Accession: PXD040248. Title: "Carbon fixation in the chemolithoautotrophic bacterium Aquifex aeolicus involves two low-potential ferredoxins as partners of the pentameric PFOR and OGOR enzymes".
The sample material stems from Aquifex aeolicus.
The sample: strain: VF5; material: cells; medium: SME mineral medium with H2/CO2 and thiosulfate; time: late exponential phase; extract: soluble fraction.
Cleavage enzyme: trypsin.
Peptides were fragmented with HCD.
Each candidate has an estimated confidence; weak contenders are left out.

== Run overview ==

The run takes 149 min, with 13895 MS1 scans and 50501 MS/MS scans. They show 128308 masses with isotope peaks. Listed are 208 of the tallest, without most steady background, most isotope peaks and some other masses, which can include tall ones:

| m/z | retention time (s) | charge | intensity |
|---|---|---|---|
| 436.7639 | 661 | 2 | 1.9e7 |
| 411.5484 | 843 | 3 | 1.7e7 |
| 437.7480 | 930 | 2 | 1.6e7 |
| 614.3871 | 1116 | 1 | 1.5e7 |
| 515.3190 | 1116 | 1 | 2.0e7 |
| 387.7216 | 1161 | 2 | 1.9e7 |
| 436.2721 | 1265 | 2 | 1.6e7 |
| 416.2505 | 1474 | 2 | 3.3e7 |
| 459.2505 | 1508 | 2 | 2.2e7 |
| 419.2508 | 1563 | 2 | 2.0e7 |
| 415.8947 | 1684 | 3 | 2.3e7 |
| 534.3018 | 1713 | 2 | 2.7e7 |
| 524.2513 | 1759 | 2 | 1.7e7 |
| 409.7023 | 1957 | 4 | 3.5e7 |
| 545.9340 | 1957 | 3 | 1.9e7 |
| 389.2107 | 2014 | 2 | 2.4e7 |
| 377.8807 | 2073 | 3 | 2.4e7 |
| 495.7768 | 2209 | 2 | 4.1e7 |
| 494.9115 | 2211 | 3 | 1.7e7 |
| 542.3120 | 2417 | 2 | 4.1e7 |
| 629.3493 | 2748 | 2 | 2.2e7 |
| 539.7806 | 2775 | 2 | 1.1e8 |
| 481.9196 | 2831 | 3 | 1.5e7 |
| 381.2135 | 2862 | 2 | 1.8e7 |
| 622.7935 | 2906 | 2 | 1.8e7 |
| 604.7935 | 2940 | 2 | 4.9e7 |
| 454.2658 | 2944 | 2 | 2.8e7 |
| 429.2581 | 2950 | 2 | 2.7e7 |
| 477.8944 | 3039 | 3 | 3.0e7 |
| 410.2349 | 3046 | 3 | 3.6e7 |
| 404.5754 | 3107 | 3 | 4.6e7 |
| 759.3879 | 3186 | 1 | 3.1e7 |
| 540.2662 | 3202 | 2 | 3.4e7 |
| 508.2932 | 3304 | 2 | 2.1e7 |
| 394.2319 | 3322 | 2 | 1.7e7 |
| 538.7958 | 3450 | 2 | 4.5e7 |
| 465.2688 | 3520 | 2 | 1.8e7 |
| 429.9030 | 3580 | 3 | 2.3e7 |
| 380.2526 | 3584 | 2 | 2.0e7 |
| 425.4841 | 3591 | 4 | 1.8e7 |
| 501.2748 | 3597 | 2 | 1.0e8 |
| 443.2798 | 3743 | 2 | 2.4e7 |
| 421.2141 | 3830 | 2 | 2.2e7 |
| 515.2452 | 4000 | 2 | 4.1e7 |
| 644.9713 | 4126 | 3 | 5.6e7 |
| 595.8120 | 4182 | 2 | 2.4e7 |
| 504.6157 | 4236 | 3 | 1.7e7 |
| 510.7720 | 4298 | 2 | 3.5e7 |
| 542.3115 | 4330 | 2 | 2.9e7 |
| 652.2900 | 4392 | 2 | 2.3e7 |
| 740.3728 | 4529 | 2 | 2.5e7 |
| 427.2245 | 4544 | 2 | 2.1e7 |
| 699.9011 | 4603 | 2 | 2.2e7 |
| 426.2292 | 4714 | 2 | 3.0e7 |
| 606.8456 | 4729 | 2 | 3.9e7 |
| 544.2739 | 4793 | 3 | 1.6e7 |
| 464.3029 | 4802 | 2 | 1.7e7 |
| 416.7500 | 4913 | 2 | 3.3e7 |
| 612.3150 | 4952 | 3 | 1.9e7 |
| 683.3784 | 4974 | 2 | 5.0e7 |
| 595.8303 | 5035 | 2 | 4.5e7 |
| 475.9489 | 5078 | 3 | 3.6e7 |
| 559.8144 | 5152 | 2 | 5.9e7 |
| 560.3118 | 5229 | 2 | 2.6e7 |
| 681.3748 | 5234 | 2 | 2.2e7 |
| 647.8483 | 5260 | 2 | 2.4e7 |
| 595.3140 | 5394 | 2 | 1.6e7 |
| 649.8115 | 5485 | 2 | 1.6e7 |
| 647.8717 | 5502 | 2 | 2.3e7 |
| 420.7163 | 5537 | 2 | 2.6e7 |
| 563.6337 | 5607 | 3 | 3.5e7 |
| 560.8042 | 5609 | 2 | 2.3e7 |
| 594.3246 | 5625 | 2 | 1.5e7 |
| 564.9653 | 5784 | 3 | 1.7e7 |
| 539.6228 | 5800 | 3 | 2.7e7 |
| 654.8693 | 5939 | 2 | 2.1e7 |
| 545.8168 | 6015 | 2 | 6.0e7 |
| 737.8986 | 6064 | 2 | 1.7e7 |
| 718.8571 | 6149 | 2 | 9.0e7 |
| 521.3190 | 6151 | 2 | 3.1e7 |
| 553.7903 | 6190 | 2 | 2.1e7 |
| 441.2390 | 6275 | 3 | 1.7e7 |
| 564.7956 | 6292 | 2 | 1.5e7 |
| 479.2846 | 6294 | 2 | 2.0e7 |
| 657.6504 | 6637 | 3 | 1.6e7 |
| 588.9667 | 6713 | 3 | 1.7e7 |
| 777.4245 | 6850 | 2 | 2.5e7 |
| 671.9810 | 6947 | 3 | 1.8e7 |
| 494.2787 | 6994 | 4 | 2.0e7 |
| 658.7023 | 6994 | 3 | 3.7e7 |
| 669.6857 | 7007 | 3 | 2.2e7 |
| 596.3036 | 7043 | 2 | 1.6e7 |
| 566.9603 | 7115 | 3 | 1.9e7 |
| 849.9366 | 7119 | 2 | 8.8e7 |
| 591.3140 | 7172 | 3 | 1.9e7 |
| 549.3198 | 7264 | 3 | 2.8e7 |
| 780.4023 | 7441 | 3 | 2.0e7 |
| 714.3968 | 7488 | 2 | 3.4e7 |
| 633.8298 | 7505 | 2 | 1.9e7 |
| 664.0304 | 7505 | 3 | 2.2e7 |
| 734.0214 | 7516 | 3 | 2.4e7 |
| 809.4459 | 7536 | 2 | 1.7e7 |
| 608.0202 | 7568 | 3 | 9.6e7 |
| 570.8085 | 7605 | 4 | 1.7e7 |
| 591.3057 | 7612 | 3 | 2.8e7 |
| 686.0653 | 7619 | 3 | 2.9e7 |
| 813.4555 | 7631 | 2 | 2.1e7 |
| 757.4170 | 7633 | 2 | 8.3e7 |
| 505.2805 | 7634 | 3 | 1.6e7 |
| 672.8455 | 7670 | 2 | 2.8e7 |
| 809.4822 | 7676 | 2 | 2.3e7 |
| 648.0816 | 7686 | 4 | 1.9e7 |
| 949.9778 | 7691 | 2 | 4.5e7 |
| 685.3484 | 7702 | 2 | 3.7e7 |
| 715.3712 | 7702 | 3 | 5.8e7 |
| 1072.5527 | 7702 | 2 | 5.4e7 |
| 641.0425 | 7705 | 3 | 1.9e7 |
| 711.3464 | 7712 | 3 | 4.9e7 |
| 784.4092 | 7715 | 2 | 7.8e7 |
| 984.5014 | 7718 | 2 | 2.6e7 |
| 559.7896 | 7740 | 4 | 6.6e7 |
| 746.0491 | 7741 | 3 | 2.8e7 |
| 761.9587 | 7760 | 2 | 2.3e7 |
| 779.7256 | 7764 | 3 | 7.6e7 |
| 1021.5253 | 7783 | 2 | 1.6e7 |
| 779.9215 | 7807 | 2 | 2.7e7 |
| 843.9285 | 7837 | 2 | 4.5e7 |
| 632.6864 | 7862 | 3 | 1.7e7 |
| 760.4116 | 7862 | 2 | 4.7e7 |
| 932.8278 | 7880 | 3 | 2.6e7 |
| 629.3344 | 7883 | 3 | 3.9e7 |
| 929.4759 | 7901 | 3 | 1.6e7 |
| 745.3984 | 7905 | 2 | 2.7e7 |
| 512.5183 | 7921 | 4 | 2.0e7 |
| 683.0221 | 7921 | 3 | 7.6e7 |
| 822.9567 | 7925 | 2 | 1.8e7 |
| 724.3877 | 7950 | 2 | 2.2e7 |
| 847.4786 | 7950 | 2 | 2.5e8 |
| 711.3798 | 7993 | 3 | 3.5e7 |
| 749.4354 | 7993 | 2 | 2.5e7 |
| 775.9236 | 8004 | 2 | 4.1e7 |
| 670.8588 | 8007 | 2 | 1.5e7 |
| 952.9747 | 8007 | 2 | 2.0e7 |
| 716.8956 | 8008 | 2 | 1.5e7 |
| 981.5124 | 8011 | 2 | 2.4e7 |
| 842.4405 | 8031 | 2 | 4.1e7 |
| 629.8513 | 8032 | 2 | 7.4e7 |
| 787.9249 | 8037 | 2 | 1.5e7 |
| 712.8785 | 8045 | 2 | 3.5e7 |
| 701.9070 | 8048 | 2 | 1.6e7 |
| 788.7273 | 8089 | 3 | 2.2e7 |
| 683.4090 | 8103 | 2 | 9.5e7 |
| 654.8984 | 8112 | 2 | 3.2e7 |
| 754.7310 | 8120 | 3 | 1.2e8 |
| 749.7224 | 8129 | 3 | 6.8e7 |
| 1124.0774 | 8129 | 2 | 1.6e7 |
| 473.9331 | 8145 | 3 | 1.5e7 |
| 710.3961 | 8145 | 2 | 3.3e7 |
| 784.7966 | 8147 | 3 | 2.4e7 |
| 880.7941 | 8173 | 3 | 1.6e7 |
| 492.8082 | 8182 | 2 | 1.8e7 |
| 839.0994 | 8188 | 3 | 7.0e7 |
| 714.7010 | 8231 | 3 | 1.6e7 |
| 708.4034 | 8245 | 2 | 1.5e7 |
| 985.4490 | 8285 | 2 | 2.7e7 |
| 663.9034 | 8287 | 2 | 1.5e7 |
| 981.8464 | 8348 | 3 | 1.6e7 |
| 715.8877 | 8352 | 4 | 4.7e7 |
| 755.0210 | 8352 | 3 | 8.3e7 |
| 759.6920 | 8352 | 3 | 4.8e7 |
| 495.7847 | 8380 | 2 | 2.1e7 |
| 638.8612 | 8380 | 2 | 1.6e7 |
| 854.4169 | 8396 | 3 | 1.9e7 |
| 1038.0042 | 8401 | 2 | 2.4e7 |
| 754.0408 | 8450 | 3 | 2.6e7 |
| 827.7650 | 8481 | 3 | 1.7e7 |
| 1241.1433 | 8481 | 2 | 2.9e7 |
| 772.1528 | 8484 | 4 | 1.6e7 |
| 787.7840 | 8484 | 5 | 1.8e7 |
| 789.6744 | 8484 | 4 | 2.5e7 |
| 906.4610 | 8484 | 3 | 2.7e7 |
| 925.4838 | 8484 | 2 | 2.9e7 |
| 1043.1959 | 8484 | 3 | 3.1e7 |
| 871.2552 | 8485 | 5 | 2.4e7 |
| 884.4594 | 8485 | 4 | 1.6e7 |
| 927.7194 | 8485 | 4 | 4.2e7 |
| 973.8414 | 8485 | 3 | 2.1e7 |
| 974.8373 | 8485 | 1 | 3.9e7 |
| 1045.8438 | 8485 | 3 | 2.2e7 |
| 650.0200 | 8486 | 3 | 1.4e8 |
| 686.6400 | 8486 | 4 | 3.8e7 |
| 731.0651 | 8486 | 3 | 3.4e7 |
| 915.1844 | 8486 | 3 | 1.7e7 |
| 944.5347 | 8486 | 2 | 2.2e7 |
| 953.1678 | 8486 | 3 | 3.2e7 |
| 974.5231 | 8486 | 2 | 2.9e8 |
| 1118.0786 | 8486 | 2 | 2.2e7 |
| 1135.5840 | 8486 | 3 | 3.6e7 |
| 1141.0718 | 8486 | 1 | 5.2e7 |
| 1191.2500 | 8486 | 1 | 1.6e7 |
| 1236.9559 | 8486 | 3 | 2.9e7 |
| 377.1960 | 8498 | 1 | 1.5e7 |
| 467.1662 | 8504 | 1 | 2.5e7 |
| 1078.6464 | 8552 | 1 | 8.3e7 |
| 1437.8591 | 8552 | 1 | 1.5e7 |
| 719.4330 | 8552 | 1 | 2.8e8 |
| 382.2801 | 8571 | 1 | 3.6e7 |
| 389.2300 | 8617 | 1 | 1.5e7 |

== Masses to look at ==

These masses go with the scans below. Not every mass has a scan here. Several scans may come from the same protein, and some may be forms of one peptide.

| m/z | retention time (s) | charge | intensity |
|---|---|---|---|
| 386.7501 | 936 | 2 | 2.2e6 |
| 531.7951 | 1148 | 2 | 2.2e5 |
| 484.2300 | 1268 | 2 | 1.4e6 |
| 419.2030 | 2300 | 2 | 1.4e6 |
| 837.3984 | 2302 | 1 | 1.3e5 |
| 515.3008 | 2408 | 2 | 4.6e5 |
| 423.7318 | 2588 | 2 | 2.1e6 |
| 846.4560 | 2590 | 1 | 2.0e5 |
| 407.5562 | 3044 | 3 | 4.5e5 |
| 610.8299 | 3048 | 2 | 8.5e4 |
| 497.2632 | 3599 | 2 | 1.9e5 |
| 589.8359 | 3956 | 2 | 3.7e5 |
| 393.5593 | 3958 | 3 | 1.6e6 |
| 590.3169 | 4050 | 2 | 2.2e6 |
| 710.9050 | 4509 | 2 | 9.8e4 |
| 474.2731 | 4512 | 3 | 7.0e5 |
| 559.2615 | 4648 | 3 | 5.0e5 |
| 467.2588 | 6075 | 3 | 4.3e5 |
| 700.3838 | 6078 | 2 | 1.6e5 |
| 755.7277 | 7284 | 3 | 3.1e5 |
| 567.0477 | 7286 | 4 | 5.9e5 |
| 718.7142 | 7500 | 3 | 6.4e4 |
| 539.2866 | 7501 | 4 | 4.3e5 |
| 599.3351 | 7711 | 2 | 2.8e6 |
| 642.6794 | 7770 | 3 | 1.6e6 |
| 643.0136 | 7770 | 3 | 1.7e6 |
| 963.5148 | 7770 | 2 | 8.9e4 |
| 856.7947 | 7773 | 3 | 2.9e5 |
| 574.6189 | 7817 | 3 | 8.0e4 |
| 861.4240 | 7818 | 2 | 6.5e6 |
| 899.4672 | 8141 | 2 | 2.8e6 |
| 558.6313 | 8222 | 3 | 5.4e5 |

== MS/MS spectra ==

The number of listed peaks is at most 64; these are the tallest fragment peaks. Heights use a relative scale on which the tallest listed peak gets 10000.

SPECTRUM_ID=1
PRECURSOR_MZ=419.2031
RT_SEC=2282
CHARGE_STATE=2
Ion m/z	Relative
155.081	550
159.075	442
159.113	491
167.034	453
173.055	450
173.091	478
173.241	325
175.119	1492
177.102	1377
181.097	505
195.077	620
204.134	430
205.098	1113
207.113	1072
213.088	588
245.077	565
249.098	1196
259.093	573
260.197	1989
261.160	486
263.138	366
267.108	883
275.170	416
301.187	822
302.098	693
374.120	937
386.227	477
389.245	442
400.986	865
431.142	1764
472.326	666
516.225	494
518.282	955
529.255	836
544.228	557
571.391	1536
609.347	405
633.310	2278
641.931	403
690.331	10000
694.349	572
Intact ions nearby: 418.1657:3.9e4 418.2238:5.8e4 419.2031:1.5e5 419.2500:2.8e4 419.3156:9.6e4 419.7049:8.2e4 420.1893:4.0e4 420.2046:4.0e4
Proposed peptide: FGDEEIK [firm]
Ions assigned: 173.055: int GD, 177.102: a2, 205.098: b2, 245.077: int DE, 259.093: int EE, 260.197: y2, 302.098: int GDE, 374.120: int DEE, 431.142: int GDEE, 518.282: y4, 633.310: y5, 690.331: y6

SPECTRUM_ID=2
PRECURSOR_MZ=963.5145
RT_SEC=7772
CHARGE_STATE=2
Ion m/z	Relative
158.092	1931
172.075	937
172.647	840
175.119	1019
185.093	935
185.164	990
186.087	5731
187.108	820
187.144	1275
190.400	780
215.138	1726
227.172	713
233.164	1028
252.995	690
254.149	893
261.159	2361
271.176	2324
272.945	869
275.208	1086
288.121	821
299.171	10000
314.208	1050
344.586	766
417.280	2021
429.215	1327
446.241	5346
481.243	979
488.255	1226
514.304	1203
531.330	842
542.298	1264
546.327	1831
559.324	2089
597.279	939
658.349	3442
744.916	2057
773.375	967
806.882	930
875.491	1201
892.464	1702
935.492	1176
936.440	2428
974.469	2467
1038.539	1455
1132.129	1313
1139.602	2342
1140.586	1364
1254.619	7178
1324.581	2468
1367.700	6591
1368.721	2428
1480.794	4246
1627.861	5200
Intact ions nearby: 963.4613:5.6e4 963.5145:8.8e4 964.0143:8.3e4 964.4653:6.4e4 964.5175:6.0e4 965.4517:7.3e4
Proposed peptide: NAIFLIDTYDTIEAAKK [firm]
Ions assigned: 158.092: a2, 186.087: b2, 187.144: int TI-CO, 215.138: int TI, 233.164: int IF-CO, 261.159: int IF, 271.176: a3, 275.208: y2, 299.171: b3, 417.280: y4, 429.215: b4-NH3, 446.241: b4, 531.330: a5, 542.298: b5-NH3, 546.327: y5, 559.324: b5, 875.491: y8, 1038.539: y9, 1139.602: y10, 1254.619: y11, 1367.700: y12, 1480.794: y13, 1627.861: y14

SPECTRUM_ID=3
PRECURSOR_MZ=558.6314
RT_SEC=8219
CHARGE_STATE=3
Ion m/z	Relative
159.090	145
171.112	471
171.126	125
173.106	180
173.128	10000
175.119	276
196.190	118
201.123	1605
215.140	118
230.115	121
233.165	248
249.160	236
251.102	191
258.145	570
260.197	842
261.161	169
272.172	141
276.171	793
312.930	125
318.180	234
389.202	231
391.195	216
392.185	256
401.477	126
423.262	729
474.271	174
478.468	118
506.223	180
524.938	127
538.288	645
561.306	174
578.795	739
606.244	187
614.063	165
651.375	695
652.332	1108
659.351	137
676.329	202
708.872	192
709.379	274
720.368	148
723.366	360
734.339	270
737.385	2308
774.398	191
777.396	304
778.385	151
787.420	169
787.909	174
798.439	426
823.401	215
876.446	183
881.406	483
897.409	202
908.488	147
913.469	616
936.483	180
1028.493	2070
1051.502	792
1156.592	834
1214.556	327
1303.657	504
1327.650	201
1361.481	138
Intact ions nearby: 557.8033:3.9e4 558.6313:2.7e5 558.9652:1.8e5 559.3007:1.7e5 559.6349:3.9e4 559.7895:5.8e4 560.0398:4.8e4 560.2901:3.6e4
Proposed peptide: SLGIFKDDFLDYLK [firm]
Ions assigned: 171.112: int LG, 173.128: a2, 201.123: b2, 233.165: int IF-CO, 258.145: b3, 260.197: y2, 261.161: int IF, 276.171: int FK, 318.180: int GIF, 391.195: int FKD, 392.185: int LDY, 423.262: y3, 506.223: int FKDD, 538.288: y4, 578.795: y9++, 651.375: y5, 652.332: y10++, 708.872: y11++, 709.379: y11++ M+1, 737.385: y12++, 798.439: y6, 876.446: b8, 913.469: y7, 1028.493: y8, 1156.592: y9, 1303.657: y10

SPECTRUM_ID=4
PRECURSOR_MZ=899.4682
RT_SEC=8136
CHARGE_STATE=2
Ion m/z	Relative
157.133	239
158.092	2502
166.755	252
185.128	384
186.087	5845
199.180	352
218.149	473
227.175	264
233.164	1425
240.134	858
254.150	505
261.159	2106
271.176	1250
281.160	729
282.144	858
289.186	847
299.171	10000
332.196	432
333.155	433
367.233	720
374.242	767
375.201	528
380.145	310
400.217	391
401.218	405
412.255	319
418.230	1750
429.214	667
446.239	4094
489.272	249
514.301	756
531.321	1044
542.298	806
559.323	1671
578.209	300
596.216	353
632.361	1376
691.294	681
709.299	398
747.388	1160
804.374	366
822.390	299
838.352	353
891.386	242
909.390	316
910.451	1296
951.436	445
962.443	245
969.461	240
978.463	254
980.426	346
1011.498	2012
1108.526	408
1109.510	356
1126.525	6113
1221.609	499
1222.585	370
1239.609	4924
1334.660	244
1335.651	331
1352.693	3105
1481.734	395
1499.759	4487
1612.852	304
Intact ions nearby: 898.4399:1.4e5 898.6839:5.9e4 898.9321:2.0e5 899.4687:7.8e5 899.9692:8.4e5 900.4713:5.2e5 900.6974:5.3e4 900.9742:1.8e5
Against scan 2, this peptide measures about 128.09 Da lighter. Recurring here: scan 2's b2, b3, b4 and b5. Moved by the same mass: that scan's y4 to 289.186 (y3 here), y5 to 418.230 (y4 here), y8 to 747.388 (y7 here), y9 to 910.451 (y8 here), y10 to 1011.498 (y9 here).
Proposed peptide: NAIFLIDTYDTIEAAK [firm]
Ions assigned: 157.133: int AI-CO, 158.092: a2, 185.128: int AI, 186.087: b2, 199.180: int LI-CO, 218.149: y2, 227.175: int LI, 233.164: int IF-CO, 261.159: int IF, 271.176: a3, 281.160: b3-H2O, 282.144: b3-NH3, 289.186: y3, 299.171: b3, 332.196: int AIF, 374.242: int IFL, 380.145: int DTY, 400.217: y4-H2O, 418.230: y4, 429.214: b4-NH3, 446.239: b4, 489.272: int FLID, 542.298: b5-NH3, 559.323: b5, 632.361: y6, 747.388: y7, 910.451: y8, 1011.498: y9, 1126.525: y10, 1221.609: y11-H2O, 1222.585: y11-NH3, 1239.609: y11, 1352.693: y12, 1499.759: y13, 1612.852: y14

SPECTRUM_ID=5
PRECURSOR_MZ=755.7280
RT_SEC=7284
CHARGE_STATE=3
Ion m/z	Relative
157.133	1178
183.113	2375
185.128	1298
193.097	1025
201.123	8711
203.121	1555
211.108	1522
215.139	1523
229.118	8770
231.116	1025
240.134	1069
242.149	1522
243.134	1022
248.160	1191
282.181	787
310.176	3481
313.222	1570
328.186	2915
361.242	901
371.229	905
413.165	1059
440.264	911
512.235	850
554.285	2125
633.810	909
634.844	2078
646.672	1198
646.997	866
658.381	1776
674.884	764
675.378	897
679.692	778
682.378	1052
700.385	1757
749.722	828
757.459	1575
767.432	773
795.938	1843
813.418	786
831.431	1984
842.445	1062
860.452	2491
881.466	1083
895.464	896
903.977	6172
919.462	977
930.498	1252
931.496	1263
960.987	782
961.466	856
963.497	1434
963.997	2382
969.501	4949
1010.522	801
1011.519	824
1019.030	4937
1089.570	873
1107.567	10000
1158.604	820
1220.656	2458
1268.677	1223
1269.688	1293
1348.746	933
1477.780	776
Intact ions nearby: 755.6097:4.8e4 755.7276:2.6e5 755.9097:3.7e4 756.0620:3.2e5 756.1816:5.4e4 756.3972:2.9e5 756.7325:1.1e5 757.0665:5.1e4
Proposed peptide: EVVMSELEKLPENYKDITK [firm]
Ions assigned: 201.123: a2, 203.121: int VM-CO, 211.108: b2-H2O, 215.139: int IT, 229.118: b2, 231.116: int VM, 243.134: int EL, 248.160: y2, 310.176: b3-H2O, 328.186: b3, 361.242: y3, 371.229: int LEK, 554.285: y9++, 646.672: y16+++, 674.884: y11++, 679.692: y17+++, 749.722: precursor-H2O+++, 767.432: y6, 795.938: y13++, 860.452: y14++, 881.466: y7, 895.464: b15++, 903.977: y15++, 960.987: y16-NH3++, 969.501: y16++, 1010.522: y8, 1011.519: y8 M+1, 1019.030: y17++, 1089.570: y9-H2O, 1107.567: y9, 1158.604: b10, 1220.656: y10, 1348.746: y11, 1477.780: y12

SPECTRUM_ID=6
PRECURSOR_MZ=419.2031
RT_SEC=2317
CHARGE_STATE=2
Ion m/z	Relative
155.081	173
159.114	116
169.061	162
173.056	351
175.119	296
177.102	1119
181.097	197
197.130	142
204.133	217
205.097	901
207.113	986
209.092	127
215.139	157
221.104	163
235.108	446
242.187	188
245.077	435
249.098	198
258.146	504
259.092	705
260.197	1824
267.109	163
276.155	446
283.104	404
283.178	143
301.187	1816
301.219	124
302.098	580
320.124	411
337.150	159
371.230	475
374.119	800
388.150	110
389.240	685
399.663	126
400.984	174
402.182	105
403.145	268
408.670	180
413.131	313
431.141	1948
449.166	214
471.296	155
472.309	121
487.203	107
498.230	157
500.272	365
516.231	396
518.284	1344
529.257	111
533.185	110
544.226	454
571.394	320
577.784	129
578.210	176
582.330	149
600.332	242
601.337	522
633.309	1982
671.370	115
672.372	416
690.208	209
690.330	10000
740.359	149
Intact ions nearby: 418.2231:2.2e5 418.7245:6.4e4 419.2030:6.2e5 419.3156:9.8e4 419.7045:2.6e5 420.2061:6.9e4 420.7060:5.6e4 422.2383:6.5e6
Same precursor as scan 1. Recurring here: that scan's b2, y2, y4, y5 and y6.
Proposed peptide: FGDEEIK [firm]
Ions assigned: 173.056: int GD, 177.102: a2, 205.097: b2, 242.187: y2-H2O, 245.077: int DE, 259.092: int EE, 260.197: y2, 302.098: int GDE, 320.124: b3, 371.230: y3-H2O, 374.119: int DEE, 389.240: y3, 431.141: int GDEE, 449.166: b4, 487.203: int DEEI, 500.272: y4-H2O, 518.284: y4, 578.210: b5, 633.309: y5, 690.330: y6
Another precursor seems to contribute: YAEGLPGK (2+, m/z 417.72): 204.133: y2, 235.108: b2, 301.187: y3, 471.296: y5, 600.332: y6, 671.370: y7

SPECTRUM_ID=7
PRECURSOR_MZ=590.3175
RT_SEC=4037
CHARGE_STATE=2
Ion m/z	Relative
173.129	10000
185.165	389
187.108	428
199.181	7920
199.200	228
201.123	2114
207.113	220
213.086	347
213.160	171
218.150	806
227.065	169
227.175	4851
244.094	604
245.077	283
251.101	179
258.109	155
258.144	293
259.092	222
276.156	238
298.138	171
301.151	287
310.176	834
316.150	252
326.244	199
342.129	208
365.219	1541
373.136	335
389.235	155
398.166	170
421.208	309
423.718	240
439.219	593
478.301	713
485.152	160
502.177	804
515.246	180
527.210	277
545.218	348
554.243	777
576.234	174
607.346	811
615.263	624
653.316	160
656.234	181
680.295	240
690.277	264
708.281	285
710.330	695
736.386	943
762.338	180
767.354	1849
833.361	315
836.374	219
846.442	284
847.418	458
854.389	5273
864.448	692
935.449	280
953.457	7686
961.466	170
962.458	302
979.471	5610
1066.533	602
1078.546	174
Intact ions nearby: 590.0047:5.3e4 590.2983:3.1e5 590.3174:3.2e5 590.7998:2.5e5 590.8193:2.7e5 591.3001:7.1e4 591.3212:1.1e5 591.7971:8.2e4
Proposed peptide: IIVSGGVDEYK [firm]
Ions assigned: 185.165: int IV-CO, 187.108: int VS, 199.181: a2, 213.160: int IV, 227.065: int DE-H2O, 227.175: b2, 245.077: int DE, 301.151: int VSGG, 310.176: y2, 326.244: b3, 421.208: y3-H2O, 439.219: y3, 554.243: y4, 653.316: y5, 710.330: y6, 767.354: y7, 836.374: y8-H2O, 854.389: y8, 935.449: y9-H2O, 953.457: y9, 1066.533: y10
Another precursor seems to contribute: TVDQEEIFAK (2+, m/z 590.30): 201.123: b2, 218.150: y2, 316.150: b3, 365.219: y3, 478.301: y4, 607.346: y5, 736.386: y6, 864.448: y7, 979.471: y8, 1078.546: y9

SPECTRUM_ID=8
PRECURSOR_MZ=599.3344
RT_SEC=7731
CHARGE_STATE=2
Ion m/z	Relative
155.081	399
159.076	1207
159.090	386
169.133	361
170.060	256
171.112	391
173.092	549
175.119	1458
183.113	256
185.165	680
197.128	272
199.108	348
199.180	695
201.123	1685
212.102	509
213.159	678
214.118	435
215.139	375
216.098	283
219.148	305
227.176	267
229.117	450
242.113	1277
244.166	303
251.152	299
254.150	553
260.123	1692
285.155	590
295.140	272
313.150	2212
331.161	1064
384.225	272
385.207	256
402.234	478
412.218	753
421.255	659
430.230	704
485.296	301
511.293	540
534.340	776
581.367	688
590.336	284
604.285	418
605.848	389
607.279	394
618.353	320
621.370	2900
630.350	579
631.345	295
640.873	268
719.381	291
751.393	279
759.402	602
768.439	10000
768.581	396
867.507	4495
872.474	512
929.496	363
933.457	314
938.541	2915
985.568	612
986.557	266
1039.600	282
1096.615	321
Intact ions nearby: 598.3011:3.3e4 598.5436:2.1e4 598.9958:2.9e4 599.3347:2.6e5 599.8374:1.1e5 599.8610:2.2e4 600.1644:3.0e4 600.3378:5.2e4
Proposed peptide: TGTAVFSLFVR [firm]
Ions assigned: 155.081: int TA-H2O, 159.076: b2, 171.112: int AV, 173.092: int TA, 175.119: y1, 183.113: int SL-H2O, 201.123: int SL, 242.113: b3-H2O, 260.123: b3, 313.150: b4-H2O, 331.161: b4, 402.234: a5, 412.218: b5-H2O, 421.255: y3, 430.230: b5, 511.293: y9-H2O++, 534.340: y4, 621.370: y5, 759.402: b8-H2O, 768.439: y6, 867.507: y7, 938.541: y8, 1039.600: y9, 1096.615: y10

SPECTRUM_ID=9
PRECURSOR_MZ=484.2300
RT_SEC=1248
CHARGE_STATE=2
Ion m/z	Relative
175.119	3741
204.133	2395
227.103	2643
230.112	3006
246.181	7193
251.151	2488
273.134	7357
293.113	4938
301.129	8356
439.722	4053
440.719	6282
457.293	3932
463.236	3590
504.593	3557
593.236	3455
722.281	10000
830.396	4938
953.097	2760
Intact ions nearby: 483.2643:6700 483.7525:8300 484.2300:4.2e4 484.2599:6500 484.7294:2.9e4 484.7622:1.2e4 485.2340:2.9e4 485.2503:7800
Proposed peptide: HYEYEVK [good]
Ions assigned: 246.181: y2, 273.134: a2, 293.113: int YE, 301.129: b2, 593.236: b4, 722.281: b5, 830.396: y6

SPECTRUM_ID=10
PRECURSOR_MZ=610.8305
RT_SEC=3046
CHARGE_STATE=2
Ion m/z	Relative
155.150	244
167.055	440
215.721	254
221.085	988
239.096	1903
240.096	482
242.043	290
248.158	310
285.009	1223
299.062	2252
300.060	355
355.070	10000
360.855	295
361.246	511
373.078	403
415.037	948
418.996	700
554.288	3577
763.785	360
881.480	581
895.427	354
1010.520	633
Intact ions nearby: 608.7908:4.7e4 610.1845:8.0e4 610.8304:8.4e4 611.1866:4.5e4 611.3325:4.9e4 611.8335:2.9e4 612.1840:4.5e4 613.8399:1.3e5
Compared with scan 5, the neutral mass is about 1044.52 Da lighter. Shared peaks include that scan's y2, y3, y7, y8 and y9++.
Proposed peptide: LPENYKDITK [firm]
Ions assigned: 248.158: y2, 361.246: y3, 554.288: y9++, 881.480: y7, 1010.520: y8

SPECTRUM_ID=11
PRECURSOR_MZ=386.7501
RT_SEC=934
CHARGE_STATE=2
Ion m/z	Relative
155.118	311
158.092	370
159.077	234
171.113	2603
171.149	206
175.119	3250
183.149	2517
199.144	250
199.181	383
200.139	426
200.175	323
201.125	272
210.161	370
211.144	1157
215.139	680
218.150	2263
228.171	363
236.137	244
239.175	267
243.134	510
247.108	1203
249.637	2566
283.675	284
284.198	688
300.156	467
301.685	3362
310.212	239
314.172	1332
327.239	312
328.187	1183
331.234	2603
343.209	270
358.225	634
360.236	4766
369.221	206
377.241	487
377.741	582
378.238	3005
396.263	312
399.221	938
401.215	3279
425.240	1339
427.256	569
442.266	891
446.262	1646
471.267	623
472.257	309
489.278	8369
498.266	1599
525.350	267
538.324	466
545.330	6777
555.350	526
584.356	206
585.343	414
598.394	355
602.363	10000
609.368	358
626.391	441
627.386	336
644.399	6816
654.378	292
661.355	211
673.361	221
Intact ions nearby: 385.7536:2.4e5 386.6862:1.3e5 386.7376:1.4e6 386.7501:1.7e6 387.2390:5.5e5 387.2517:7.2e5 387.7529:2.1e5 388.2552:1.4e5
Proposed peptide: KVVDLAK [firm]
Ions assigned: 200.139: y2-H2O, 200.175: a2, 201.125: y2-NH3, 210.161: b2-H2O, 211.144: b2-NH3, 218.150: y2, 228.171: b2, 300.156: int DLA, 310.212: b3-NH3, 314.172: int VVD, 327.239: b3, 328.187: int VDL, 331.234: y3, 377.741: precursor-H2O++, 378.238: precursor-NH3++, 399.221: int VDLA, 425.240: b4-NH3, 427.256: int VVDL, 442.266: b4, 446.262: y4, 538.324: b5-NH3, 545.330: y5, 555.350: b5, 598.394: a6, 626.391: b6, 644.399: y6

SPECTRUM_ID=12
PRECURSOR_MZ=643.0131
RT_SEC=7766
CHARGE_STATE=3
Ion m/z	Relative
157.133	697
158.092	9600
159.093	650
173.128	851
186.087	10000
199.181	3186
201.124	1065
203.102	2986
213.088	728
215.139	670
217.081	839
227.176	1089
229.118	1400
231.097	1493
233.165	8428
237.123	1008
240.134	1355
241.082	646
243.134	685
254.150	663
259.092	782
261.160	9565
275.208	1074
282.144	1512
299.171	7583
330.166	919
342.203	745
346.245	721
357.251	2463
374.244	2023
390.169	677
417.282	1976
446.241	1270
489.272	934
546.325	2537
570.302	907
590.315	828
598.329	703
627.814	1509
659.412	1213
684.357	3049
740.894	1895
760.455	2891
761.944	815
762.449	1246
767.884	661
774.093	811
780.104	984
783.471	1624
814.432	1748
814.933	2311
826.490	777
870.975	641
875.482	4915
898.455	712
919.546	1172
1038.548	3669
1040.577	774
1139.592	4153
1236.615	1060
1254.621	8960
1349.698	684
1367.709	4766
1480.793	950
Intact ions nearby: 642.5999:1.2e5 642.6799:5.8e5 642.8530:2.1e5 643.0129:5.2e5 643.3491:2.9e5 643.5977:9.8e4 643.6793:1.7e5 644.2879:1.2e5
Proposed peptide: NAIFLIDTYDTIEAAKK at M+1 [firm]
Ions assigned: 158.092: a2, 186.087: b2, 199.181: int LI-CO, 201.124: int ID-CO, 215.139: int TI, 217.081: int DT, 227.176: int LI, 229.118: int ID, 233.165: int IF-CO, 243.134: int IE, 261.160: int IF, 275.208: y2, 282.144: b3-NH3, 299.171: b3, 330.166: int IDT, 342.203: int LID, 346.245: y3, 374.244: int IFL, 417.282: y4, 446.241: b4, 489.272: int FLID, 546.325: y5, 570.302: y10++, 627.814: y11++, 659.412: y6, 684.357: y12++, 740.894: y13++, 760.455: y7, 814.432: y14++, 814.933: y14++ M+1, 870.975: y15++, 875.482: y8, 1038.548: y9, 1139.592: y10, 1236.615: y11-H2O, 1254.621: y11, 1349.698: y12-H2O, 1367.709: y12, 1480.793: y13

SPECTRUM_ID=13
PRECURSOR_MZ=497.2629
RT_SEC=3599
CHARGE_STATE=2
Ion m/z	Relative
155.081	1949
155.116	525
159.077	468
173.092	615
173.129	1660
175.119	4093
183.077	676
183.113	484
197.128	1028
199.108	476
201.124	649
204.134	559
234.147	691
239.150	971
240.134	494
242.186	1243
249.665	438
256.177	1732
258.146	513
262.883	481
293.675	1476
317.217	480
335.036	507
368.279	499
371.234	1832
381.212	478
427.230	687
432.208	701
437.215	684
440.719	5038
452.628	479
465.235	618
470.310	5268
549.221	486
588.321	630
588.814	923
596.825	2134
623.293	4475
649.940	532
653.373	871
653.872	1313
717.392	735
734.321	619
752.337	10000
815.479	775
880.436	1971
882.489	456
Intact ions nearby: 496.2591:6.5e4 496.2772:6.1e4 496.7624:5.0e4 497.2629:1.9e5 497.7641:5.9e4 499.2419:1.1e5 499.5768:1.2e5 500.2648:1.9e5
Proposed peptide: IKEWFDR [firm]
Ions assigned: 175.119: y1, 240.134: int KE-H2O, 242.186: b2, 258.146: int KE, 371.234: b3, 432.208: y6-NH3++, 437.215: y3, 440.719: y6++, 623.293: y4, 734.321: y5-H2O, 752.337: y5, 880.436: y6

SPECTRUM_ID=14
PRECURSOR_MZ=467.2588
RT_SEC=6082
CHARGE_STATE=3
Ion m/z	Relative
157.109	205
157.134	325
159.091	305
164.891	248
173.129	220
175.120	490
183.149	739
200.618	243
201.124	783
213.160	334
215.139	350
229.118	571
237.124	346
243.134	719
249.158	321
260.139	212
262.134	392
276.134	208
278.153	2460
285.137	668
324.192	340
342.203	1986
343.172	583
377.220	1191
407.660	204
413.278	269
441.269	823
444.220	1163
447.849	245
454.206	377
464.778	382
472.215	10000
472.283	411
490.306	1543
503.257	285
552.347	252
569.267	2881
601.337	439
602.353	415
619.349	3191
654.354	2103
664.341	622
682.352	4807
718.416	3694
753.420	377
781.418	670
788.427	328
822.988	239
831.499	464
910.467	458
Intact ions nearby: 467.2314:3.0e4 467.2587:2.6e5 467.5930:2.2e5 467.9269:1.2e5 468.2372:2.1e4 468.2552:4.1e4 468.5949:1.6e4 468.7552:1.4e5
Proposed peptide: REGEPLVELVMK [firm]
Ions assigned: 201.124: int VE-CO, 213.160: int LV, 215.139: int EL-CO, 229.118: int VE, 243.134: int EL, 276.134: b5-H2O++, 278.153: y2, 285.137: b5++, 324.192: int LVE-H2O, 342.203: int LVE, 343.172: b3, 377.220: y3, 441.269: int VELV, 444.220: a4, 454.206: b4-H2O, 464.778: y8++, 472.215: b4, 490.306: y4, 569.267: b5, 601.337: y5-H2O, 619.349: y5, 654.354: a6, 664.341: b6-H2O, 682.352: b6, 718.416: y6, 753.420: a7, 781.418: b7, 831.499: y7, 910.467: b8

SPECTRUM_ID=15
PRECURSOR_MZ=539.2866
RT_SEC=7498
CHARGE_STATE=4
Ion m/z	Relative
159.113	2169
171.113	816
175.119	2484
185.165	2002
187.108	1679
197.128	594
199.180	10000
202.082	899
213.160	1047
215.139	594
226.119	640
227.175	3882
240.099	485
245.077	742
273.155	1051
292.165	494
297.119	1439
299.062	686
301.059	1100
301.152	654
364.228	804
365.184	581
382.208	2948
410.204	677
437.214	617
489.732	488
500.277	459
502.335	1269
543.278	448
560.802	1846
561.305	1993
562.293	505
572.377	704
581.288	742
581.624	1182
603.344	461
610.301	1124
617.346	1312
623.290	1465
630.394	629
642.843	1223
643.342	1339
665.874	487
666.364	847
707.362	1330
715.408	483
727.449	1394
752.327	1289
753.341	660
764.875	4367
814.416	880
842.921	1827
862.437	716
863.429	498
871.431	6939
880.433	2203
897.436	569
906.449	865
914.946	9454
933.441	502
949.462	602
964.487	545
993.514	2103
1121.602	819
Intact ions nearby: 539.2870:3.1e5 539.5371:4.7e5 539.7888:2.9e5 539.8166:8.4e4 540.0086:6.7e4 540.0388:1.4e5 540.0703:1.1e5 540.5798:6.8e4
Compared with scan 13, the neutral mass is about 1160.61 Da heavier. Recurring here: scan 13's y1, y3, y4, y5 and y6.
Proposed peptide: IIVSGGVDEYKIKEWFDR [firm]
Ions assigned: 159.113: int VS-CO, 175.119: y1, 185.165: int IV-CO, 187.108: int VS, 199.180: a2, 202.082: int SGG, 213.160: int IV, 227.175: b2, 245.077: int DE, 292.165: int YK, 301.152: int VSGG, 437.214: y3, 543.278: y12+++, 561.305: y8++, 581.288: y14+++, 581.624: y14+++ M+1, 610.301: y15+++, 623.290: y4, 642.843: y9++, 643.342: y9++ M+1, 707.362: y10++, 752.327: y5, 764.875: y11++, 814.416: y12++, 842.921: y13++, 871.431: y14++, 880.433: y6, 914.946: y15++, 964.487: y16++, 993.514: y7, 1121.602: y8

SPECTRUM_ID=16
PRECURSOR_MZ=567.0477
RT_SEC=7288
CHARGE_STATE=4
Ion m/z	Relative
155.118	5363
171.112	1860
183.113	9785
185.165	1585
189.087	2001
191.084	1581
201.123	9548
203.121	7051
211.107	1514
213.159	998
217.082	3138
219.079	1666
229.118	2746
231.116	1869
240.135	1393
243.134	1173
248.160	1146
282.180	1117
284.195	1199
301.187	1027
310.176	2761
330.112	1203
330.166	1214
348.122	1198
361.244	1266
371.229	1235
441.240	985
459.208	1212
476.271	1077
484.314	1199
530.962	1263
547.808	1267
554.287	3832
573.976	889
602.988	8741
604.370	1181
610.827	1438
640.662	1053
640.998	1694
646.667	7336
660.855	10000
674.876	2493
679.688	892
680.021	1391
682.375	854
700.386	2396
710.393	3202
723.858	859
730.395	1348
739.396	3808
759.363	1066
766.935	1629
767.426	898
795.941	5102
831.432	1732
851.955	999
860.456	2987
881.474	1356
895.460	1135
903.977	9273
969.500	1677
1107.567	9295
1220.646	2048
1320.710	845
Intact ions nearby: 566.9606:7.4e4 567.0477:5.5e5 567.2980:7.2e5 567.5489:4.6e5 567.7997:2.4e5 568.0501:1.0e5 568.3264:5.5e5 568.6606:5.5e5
Same neutral mass as scan 5, in a different charge state and at about the same time. The peaks in common include scan 5's y10, y11++, y13++, y14++, y15++, y16++, y16+++ and y17+++.
Proposed peptide: EVVMSELEKLPENYKDITK [firm]
Ions assigned: 189.087: int SE-CO, 191.084: int MS-CO, 201.123: a2, 203.121: int VM-CO, 211.107: b2-H2O, 217.082: int SE, 219.079: int MS, 229.118: b2, 231.116: int VM, 243.134: int EL, 248.160: y2, 310.176: b3-H2O, 330.112: int MSE-H2O, 330.166: int SEL, 348.122: int MSE, 361.244: y3, 371.229: int LEK, 441.240: y7++, 459.208: int SELE, 476.271: y4, 484.314: int LEKL, 530.962: y13+++, 554.287: y9++, 573.976: y14+++, 602.988: y15+++, 604.370: y5, 610.827: y10++, 646.667: y16+++, 674.876: y11++, 679.688: y17+++, 680.021: y17+++ M+1, 730.395: y12-H2O++, 739.396: y12++, 767.426: y6, 795.941: y13++, 851.955: y14-NH3++, 860.456: y14++, 881.474: y7, 895.460: b15++, 903.977: y15++, 969.500: y16++, 1107.567: y9, 1220.646: y10

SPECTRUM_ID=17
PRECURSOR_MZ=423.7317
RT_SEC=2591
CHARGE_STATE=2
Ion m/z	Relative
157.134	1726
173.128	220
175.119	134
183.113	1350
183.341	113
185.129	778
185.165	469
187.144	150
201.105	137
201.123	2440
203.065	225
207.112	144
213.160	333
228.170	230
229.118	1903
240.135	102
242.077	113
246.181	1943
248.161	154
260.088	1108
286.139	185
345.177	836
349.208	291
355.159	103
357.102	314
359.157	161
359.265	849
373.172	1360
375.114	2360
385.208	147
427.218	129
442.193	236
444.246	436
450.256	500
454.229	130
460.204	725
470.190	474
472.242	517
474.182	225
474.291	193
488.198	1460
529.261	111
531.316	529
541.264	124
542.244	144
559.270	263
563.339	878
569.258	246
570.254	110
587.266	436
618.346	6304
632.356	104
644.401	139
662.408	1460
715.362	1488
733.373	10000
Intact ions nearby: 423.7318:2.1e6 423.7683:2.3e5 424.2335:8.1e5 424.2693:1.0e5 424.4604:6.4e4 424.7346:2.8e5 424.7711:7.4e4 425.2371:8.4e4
Proposed peptide: IDSGDIVK [firm]
Ions assigned: 185.165: int IV-CO, 201.123: a2, 203.065: int DS, 213.160: int IV, 228.170: y2-H2O, 229.118: b2, 242.077: int DSG-H2O, 246.181: y2, 260.088: int DSG, 286.139: int GDI, 345.177: a4, 355.159: b4-H2O, 359.265: y3, 373.172: b4, 375.114: int DSGD, 385.208: int GDIV, 460.204: a5, 470.190: b5-H2O, 474.291: y4, 488.198: b5, 531.316: y5, 618.346: y6, 715.362: y7-H2O, 733.373: y7

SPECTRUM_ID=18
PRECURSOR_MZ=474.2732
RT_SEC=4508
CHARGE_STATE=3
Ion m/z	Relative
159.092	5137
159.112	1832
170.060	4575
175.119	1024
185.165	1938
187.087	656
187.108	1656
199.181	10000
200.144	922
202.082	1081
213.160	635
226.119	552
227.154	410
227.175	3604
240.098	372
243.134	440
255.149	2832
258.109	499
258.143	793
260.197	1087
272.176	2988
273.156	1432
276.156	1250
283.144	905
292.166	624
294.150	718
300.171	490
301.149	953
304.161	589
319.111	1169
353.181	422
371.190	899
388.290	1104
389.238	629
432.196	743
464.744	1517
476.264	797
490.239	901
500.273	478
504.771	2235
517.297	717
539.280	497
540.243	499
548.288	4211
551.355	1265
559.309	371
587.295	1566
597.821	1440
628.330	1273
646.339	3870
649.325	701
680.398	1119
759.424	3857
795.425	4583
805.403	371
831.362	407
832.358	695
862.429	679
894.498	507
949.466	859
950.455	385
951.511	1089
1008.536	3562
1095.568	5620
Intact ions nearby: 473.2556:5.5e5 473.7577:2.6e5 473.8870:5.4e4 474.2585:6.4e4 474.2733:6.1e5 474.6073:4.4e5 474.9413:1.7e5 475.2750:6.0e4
Against scan 7, the neutral mass is about 241.18 Da heavier. The peaks in common include scan 7's b2. Moved by the same mass: that scan's y2 to 551.355 (y4 here), y3 to 680.398 (y5 here), y4 to 795.425 (y6 here), y5 to 894.498 (y7 here), y6 to 951.511 (y8 here).
Proposed peptide: IIVSGGVDEYKIK [firm]
Ions assigned: 159.112: int VS-CO, 185.165: int IV-CO, 187.108: int VS, 199.181: a2, 202.082: int SGG, 213.160: int IV, 227.175: b2, 260.197: y2, 292.166: int YK, 301.149: int VSGG, 388.290: y3, 476.264: y8++, 504.771: y9++, 539.280: y10-H2O++, 548.288: y10++, 551.355: y4, 597.821: y11++, 680.398: y5, 795.425: y6, 894.498: y7, 951.511: y8, 1008.536: y9, 1095.568: y10
Another precursor seems to contribute: WLEQIEK (2+, m/z 473.26): 276.156: y2, 300.171: b2, 389.238: y3, 517.297: y4, 646.339: y5, 759.424: y6

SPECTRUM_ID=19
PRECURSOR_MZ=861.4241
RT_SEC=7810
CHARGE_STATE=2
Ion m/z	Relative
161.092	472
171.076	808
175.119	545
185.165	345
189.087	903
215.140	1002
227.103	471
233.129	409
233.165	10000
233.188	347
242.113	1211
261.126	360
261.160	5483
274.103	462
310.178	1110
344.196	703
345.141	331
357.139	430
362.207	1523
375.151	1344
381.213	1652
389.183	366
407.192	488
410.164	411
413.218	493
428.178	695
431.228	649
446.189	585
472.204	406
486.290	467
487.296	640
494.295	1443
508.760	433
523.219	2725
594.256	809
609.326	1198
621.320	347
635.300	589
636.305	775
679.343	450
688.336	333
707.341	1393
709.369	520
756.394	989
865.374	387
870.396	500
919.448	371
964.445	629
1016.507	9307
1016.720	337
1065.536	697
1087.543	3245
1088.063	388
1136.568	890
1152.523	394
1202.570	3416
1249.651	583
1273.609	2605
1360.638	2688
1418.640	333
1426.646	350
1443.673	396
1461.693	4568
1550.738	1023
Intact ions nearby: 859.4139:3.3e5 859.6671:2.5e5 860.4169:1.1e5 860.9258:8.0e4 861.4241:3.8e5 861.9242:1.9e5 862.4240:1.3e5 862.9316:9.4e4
Proposed peptide: FITSADAPYFDIAYK [firm]
Ions assigned: 161.092: int TS-CO, 171.076: int TS-H2O, 189.087: int TS, 215.140: int IT, 233.165: a2, 261.160: b2, 274.103: int SAD, 310.178: y2, 344.196: b3-H2O, 345.141: int SADA, 362.207: b3, 375.151: int TSAD, 381.213: y3, 431.228: b4-H2O, 494.295: y4, 508.760: y8++, 523.219: int PYFD, 609.326: y5, 635.300: b6, 636.305: int PYFDI, 688.336: b7-H2O, 707.341: int PYFDIA, 756.394: y6, 919.448: y7, 1016.507: y8, 1087.543: y9, 1202.570: y10, 1273.609: y11, 1360.638: y12, 1443.673: y13-H2O, 1461.693: y13

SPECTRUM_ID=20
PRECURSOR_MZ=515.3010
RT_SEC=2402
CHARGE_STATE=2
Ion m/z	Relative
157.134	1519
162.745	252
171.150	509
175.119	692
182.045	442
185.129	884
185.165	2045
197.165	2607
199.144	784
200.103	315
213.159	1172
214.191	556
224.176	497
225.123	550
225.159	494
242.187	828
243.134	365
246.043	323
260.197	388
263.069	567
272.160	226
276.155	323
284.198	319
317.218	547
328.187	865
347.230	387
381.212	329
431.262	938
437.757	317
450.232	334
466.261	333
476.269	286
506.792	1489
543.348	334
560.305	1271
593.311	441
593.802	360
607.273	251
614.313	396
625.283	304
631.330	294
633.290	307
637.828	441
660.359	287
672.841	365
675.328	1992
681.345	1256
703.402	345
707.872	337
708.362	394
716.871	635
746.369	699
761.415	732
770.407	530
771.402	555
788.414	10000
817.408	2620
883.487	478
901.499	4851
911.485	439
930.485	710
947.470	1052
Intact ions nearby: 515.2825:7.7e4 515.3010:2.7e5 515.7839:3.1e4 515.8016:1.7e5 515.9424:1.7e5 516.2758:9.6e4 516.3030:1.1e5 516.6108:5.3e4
Proposed peptide: KILDENGLK [firm]
Ions assigned: 214.191: a2, 224.176: b2-H2O, 225.159: b2-NH3, 242.187: b2, 260.197: y2, 317.218: y3, 431.262: y4, 506.792: precursor-NH3++, 560.305: y5, 675.328: y6, 770.407: b7, 788.414: y7, 883.487: b8, 901.499: y8
Another precursor seems to contribute: LASAQKEDVQESIK (3+, m/z 515.94): 185.129: b2, 272.160: b3, 347.230: y3, 476.269: y4, 703.402: y6, 947.470: y8

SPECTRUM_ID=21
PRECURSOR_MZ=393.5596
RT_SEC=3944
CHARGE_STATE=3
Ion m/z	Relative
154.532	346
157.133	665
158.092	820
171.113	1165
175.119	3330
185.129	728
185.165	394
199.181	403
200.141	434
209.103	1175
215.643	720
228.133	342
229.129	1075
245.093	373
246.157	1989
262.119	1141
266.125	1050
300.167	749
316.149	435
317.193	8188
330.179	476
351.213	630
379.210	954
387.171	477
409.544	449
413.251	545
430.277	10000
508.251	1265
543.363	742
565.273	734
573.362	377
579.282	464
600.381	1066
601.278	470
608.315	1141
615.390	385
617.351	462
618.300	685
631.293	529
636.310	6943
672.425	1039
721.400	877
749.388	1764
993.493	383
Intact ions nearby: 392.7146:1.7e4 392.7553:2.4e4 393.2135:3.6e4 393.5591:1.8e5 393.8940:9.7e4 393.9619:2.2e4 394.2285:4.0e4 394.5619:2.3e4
Proposed peptide: AHGLEAGILAAR [firm]
Ions assigned: 157.133: int LA-CO, 158.092: y1-NH3, 171.113: int GL, 175.119: y1, 185.129: int LA, 209.103: b2, 215.643: y4++, 229.129: y2-NH3, 246.157: y2, 266.125: b3, 300.167: y3-NH3, 317.193: y3, 351.213: a4, 379.210: b4, 413.251: y4-NH3, 430.277: y4, 508.251: b5, 543.363: y5, 600.381: y6, 608.315: a7, 618.300: b7-H2O, 636.310: b7, 721.400: a8, 749.388: b8

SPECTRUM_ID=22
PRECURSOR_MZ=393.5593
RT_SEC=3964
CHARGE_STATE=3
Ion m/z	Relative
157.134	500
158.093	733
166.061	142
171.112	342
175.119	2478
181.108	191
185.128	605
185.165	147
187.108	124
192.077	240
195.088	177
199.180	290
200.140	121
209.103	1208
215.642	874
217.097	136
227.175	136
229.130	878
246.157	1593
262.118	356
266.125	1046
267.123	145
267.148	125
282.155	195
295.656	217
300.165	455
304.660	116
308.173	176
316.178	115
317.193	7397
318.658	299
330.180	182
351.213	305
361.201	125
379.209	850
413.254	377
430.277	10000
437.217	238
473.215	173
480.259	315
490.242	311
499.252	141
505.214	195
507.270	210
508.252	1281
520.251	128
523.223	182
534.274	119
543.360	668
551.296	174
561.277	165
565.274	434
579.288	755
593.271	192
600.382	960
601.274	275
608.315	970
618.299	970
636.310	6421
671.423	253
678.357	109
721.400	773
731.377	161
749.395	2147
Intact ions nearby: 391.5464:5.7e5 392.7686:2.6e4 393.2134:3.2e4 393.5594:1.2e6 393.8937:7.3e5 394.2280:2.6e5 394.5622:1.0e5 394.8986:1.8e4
Same precursor as scan 21 and at about the same time. Recurring here: that scan's b8, y1, y2, y3, y4, y4++, y5 and y6.
Proposed peptide: AHGLEAGILAAR [firm]
Ions assigned: 157.134: int LA-CO, 158.093: y1-NH3, 171.112: int GL, 175.119: y1, 181.108: a2, 185.128: int LA, 195.088: int HG, 199.180: int IL-CO, 209.103: b2, 215.642: y4++, 227.175: int IL, 229.130: y2-NH3, 246.157: y2, 266.125: b3, 300.165: y3-NH3, 308.173: int HGL, 317.193: y3, 318.658: b7++, 351.213: a4, 361.201: b4-H2O, 379.209: b4, 413.254: y4-NH3, 430.277: y4, 437.217: int HGLE, 480.259: a5, 490.242: b5-H2O, 508.252: b5, 543.360: y5, 551.296: a6, 561.277: b6-H2O, 579.288: b6, 600.382: y6, 608.315: a7, 618.299: b7-H2O, 636.310: b7, 671.423: y7, 721.400: a8, 731.377: b8-H2O, 749.395: b8

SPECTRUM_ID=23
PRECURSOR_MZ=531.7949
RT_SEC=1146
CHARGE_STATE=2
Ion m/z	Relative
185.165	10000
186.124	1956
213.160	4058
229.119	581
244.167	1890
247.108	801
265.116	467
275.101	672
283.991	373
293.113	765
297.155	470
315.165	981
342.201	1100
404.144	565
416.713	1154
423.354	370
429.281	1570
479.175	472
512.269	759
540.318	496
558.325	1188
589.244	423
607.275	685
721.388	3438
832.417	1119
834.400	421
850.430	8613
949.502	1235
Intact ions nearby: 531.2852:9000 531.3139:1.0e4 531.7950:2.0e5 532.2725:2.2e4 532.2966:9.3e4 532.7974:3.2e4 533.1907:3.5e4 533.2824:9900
Proposed peptide: LVEYEGKPK [firm]
Ions assigned: 185.165: a2, 186.124: int GK, 213.160: b2, 229.119: int VE, 244.167: y2, 265.116: int EY-CO, 275.101: int EY-H2O, 293.113: int EY, 297.155: int EGK-H2O, 315.165: int EGK, 342.201: b3, 416.713: y7-H2O++, 429.281: y4, 479.175: int EYEG, 540.318: y5-H2O, 558.325: y5, 721.388: y6, 832.417: y7-H2O, 850.430: y7, 949.502: y8

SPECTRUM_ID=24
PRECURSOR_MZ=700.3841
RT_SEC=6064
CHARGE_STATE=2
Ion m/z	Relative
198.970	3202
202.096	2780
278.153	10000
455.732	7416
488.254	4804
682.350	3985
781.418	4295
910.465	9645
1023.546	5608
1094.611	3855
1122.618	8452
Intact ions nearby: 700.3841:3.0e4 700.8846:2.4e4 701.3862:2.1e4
Same neutral mass as scan 14, at another charge and at about the same time. Shared peaks include scan 14's b6, b7, b8 and y2.
Proposed peptide: REGEPLVELVMK [good]
Ions assigned: 278.153: y2, 455.732: b8++, 682.350: b6, 781.418: b7, 910.465: b8, 1023.546: b9, 1094.611: a10, 1122.618: b10

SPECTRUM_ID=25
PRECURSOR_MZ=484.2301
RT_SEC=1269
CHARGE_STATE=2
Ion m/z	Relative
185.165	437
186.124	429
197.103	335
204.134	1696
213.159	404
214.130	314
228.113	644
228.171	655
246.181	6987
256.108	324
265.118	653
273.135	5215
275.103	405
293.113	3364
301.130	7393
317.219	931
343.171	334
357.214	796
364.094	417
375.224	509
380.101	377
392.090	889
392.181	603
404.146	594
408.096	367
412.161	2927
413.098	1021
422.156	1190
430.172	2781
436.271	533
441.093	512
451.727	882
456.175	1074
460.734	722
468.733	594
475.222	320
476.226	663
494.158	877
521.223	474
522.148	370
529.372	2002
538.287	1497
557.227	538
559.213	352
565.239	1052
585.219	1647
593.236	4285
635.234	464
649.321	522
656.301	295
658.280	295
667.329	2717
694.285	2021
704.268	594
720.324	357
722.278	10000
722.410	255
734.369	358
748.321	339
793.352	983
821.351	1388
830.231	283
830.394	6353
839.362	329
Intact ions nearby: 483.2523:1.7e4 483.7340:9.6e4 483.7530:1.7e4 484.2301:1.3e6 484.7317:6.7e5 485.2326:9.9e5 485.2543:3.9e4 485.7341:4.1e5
Same precursor as scan 9 and at about the same time. Recurring here: that scan's b2, b4, b5, y2 and y6.
Proposed peptide: HYEYEVK [firm]
Ions assigned: 228.171: y2-H2O, 246.181: y2, 265.118: int YE-CO, 273.135: a2, 275.103: int YE-H2O, 293.113: int YE, 301.130: b2, 357.214: y3-H2O, 375.224: y3, 392.181: int YEV, 404.146: int EYE-H2O, 412.161: b3-H2O, 422.156: int EYE, 430.172: b3, 456.175: int YEY, 475.222: precursor-H2O++, 521.223: int EYEV, 538.287: y4, 565.239: a4, 585.219: int YEYE, 593.236: b4, 649.321: y5-H2O, 667.329: y5, 694.285: a5, 704.268: b5-H2O, 722.278: b5, 793.352: a6, 821.351: b6, 830.394: y6

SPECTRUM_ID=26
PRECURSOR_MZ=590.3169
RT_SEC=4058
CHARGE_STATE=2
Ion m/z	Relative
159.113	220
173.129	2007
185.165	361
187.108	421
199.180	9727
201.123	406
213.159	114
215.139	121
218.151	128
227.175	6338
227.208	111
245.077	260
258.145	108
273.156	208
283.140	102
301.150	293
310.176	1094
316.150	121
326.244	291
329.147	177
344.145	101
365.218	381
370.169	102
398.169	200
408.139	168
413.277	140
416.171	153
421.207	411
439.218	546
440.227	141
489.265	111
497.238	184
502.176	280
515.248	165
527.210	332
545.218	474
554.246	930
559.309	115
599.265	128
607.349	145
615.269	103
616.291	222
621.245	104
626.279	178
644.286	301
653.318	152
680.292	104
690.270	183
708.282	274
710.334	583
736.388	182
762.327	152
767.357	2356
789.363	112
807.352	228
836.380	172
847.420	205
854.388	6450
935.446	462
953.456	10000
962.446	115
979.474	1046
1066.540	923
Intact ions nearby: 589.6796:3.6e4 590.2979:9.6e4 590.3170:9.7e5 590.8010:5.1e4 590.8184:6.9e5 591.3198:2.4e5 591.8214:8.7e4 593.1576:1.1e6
Same precursor as scan 7 and at about the same time. Recurring here: scan 7's y3, y4, y5, y6, y7, y8, y9 and y10.
Proposed peptide: IIVSGGVDEYK [firm]
Ions assigned: 159.113: int VS-CO, 185.165: int IV-CO, 187.108: int VS, 199.180: a2, 213.159: int IV, 227.175: b2, 245.077: int DE, 301.150: int VSGG, 310.176: y2, 326.244: b3, 329.147: int GGVD, 344.145: int VDE, 408.139: int DEY, 413.277: b4, 421.207: y3-H2O, 439.218: y3, 554.246: y4, 653.318: y5, 710.334: y6, 767.357: y7, 836.380: y8-H2O, 854.388: y8, 935.446: y9-H2O, 953.456: y9, 1066.540: y10
Another precursor seems to contribute: TVDQEEIFAK (2+, m/z 590.30): 201.123: b2, 218.151: y2, 316.150: b3, 365.218: y3, 607.349: y5, 736.388: y6, 962.446: b8, 979.474: y8

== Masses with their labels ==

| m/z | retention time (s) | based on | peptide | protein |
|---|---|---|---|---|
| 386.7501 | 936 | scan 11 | KVVDLAK | Nicotinate phosphoribosyltransferase (O67155) |
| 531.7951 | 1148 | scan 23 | LVEYEGKPK | Nicotinate phosphoribosyltransferase (O67155) |
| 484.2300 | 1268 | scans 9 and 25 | HYEYEVK | Nicotinate phosphoribosyltransferase (O67155) |
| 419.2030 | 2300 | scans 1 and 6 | FGDEEIK | Nicotinate phosphoribosyltransferase (O67155) |
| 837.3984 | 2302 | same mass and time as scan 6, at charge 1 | FGDEEIK | Nicotinate phosphoribosyltransferase (O67155) |
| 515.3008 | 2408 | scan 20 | KILDENGLK | Nicotinate phosphoribosyltransferase (O67155) |
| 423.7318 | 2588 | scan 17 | IDSGDIVK | Nicotinate phosphoribosyltransferase (O67155) |
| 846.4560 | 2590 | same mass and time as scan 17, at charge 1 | IDSGDIVK | Nicotinate phosphoribosyltransferase (O67155) |
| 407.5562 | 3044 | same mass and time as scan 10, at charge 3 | LPENYKDITK | Nicotinate phosphoribosyltransferase (O67155) |
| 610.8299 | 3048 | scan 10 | LPENYKDITK | Nicotinate phosphoribosyltransferase (O67155) |
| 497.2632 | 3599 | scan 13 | IKEWFDR | Nicotinate phosphoribosyltransferase (O67155) |
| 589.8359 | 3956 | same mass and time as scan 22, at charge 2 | AHGLEAGILAAR | Nicotinate phosphoribosyltransferase (O67155) |
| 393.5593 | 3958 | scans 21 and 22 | AHGLEAGILAAR | Nicotinate phosphoribosyltransferase (O67155) |
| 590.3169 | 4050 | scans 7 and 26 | IIVSGGVDEYK | Nicotinate phosphoribosyltransferase (O67155) |
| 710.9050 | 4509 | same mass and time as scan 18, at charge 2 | IIVSGGVDEYKIK | Nicotinate phosphoribosyltransferase (O67155) |
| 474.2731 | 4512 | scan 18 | IIVSGGVDEYKIK | Nicotinate phosphoribosyltransferase (O67155) |
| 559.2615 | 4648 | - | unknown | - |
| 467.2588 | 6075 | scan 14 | REGEPLVELVMK | Nicotinate phosphoribosyltransferase (O67155) |
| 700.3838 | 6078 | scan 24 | REGEPLVELVMK | Nicotinate phosphoribosyltransferase (O67155) |
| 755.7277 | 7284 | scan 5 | EVVMSELEKLPENYKDITK | Nicotinate phosphoribosyltransferase (O67155) |
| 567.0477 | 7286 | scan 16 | EVVMSELEKLPENYKDITK | Nicotinate phosphoribosyltransferase (O67155) |
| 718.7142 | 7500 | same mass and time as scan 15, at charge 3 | IIVSGGVDEYKIKEWFDR | Nicotinate phosphoribosyltransferase (O67155) |
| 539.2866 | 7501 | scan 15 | IIVSGGVDEYKIKEWFDR | Nicotinate phosphoribosyltransferase (O67155) |
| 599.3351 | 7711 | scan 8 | TGTAVFSLFVR | Nicotinate phosphoribosyltransferase (O67155) |
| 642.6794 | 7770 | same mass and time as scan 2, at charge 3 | NAIFLIDTYDTIEAAKK | Nicotinate phosphoribosyltransferase (O67155) |
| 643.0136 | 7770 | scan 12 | NAIFLIDTYDTIEAAKK at M+1 | Nicotinate phosphoribosyltransferase (O67155) |
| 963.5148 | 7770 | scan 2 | NAIFLIDTYDTIEAAKK | Nicotinate phosphoribosyltransferase (O67155) |
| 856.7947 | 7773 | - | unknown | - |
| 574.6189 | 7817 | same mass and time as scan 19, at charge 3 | FITSADAPYFDIAYK | Nicotinate phosphoribosyltransferase (O67155) |
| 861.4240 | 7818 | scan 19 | FITSADAPYFDIAYK | Nicotinate phosphoribosyltransferase (O67155) |
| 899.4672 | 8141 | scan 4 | NAIFLIDTYDTIEAAK | Nicotinate phosphoribosyltransferase (O67155) |
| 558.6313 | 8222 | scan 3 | SLGIFKDDFLDYLK | Nicotinate phosphoribosyltransferase (O67155) |

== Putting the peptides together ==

- Scans 1, 2, 3, 4, 5, 6, 7, 8, 9, 10, 11, 12, 13, 14, 15, 16, 17, 18, 19, 20, 21, 22, 23, 24, 25 and 26: 19 peptides of Nicotinate phosphoribosyltransferase (aq_1056, O67155). These scans cover residues 25-35, 61-67, 71-84, 158-169, 221-243, 253-260, 267-275, 279-296, 309-332, 369-380 and 396-421 of its 426 residues.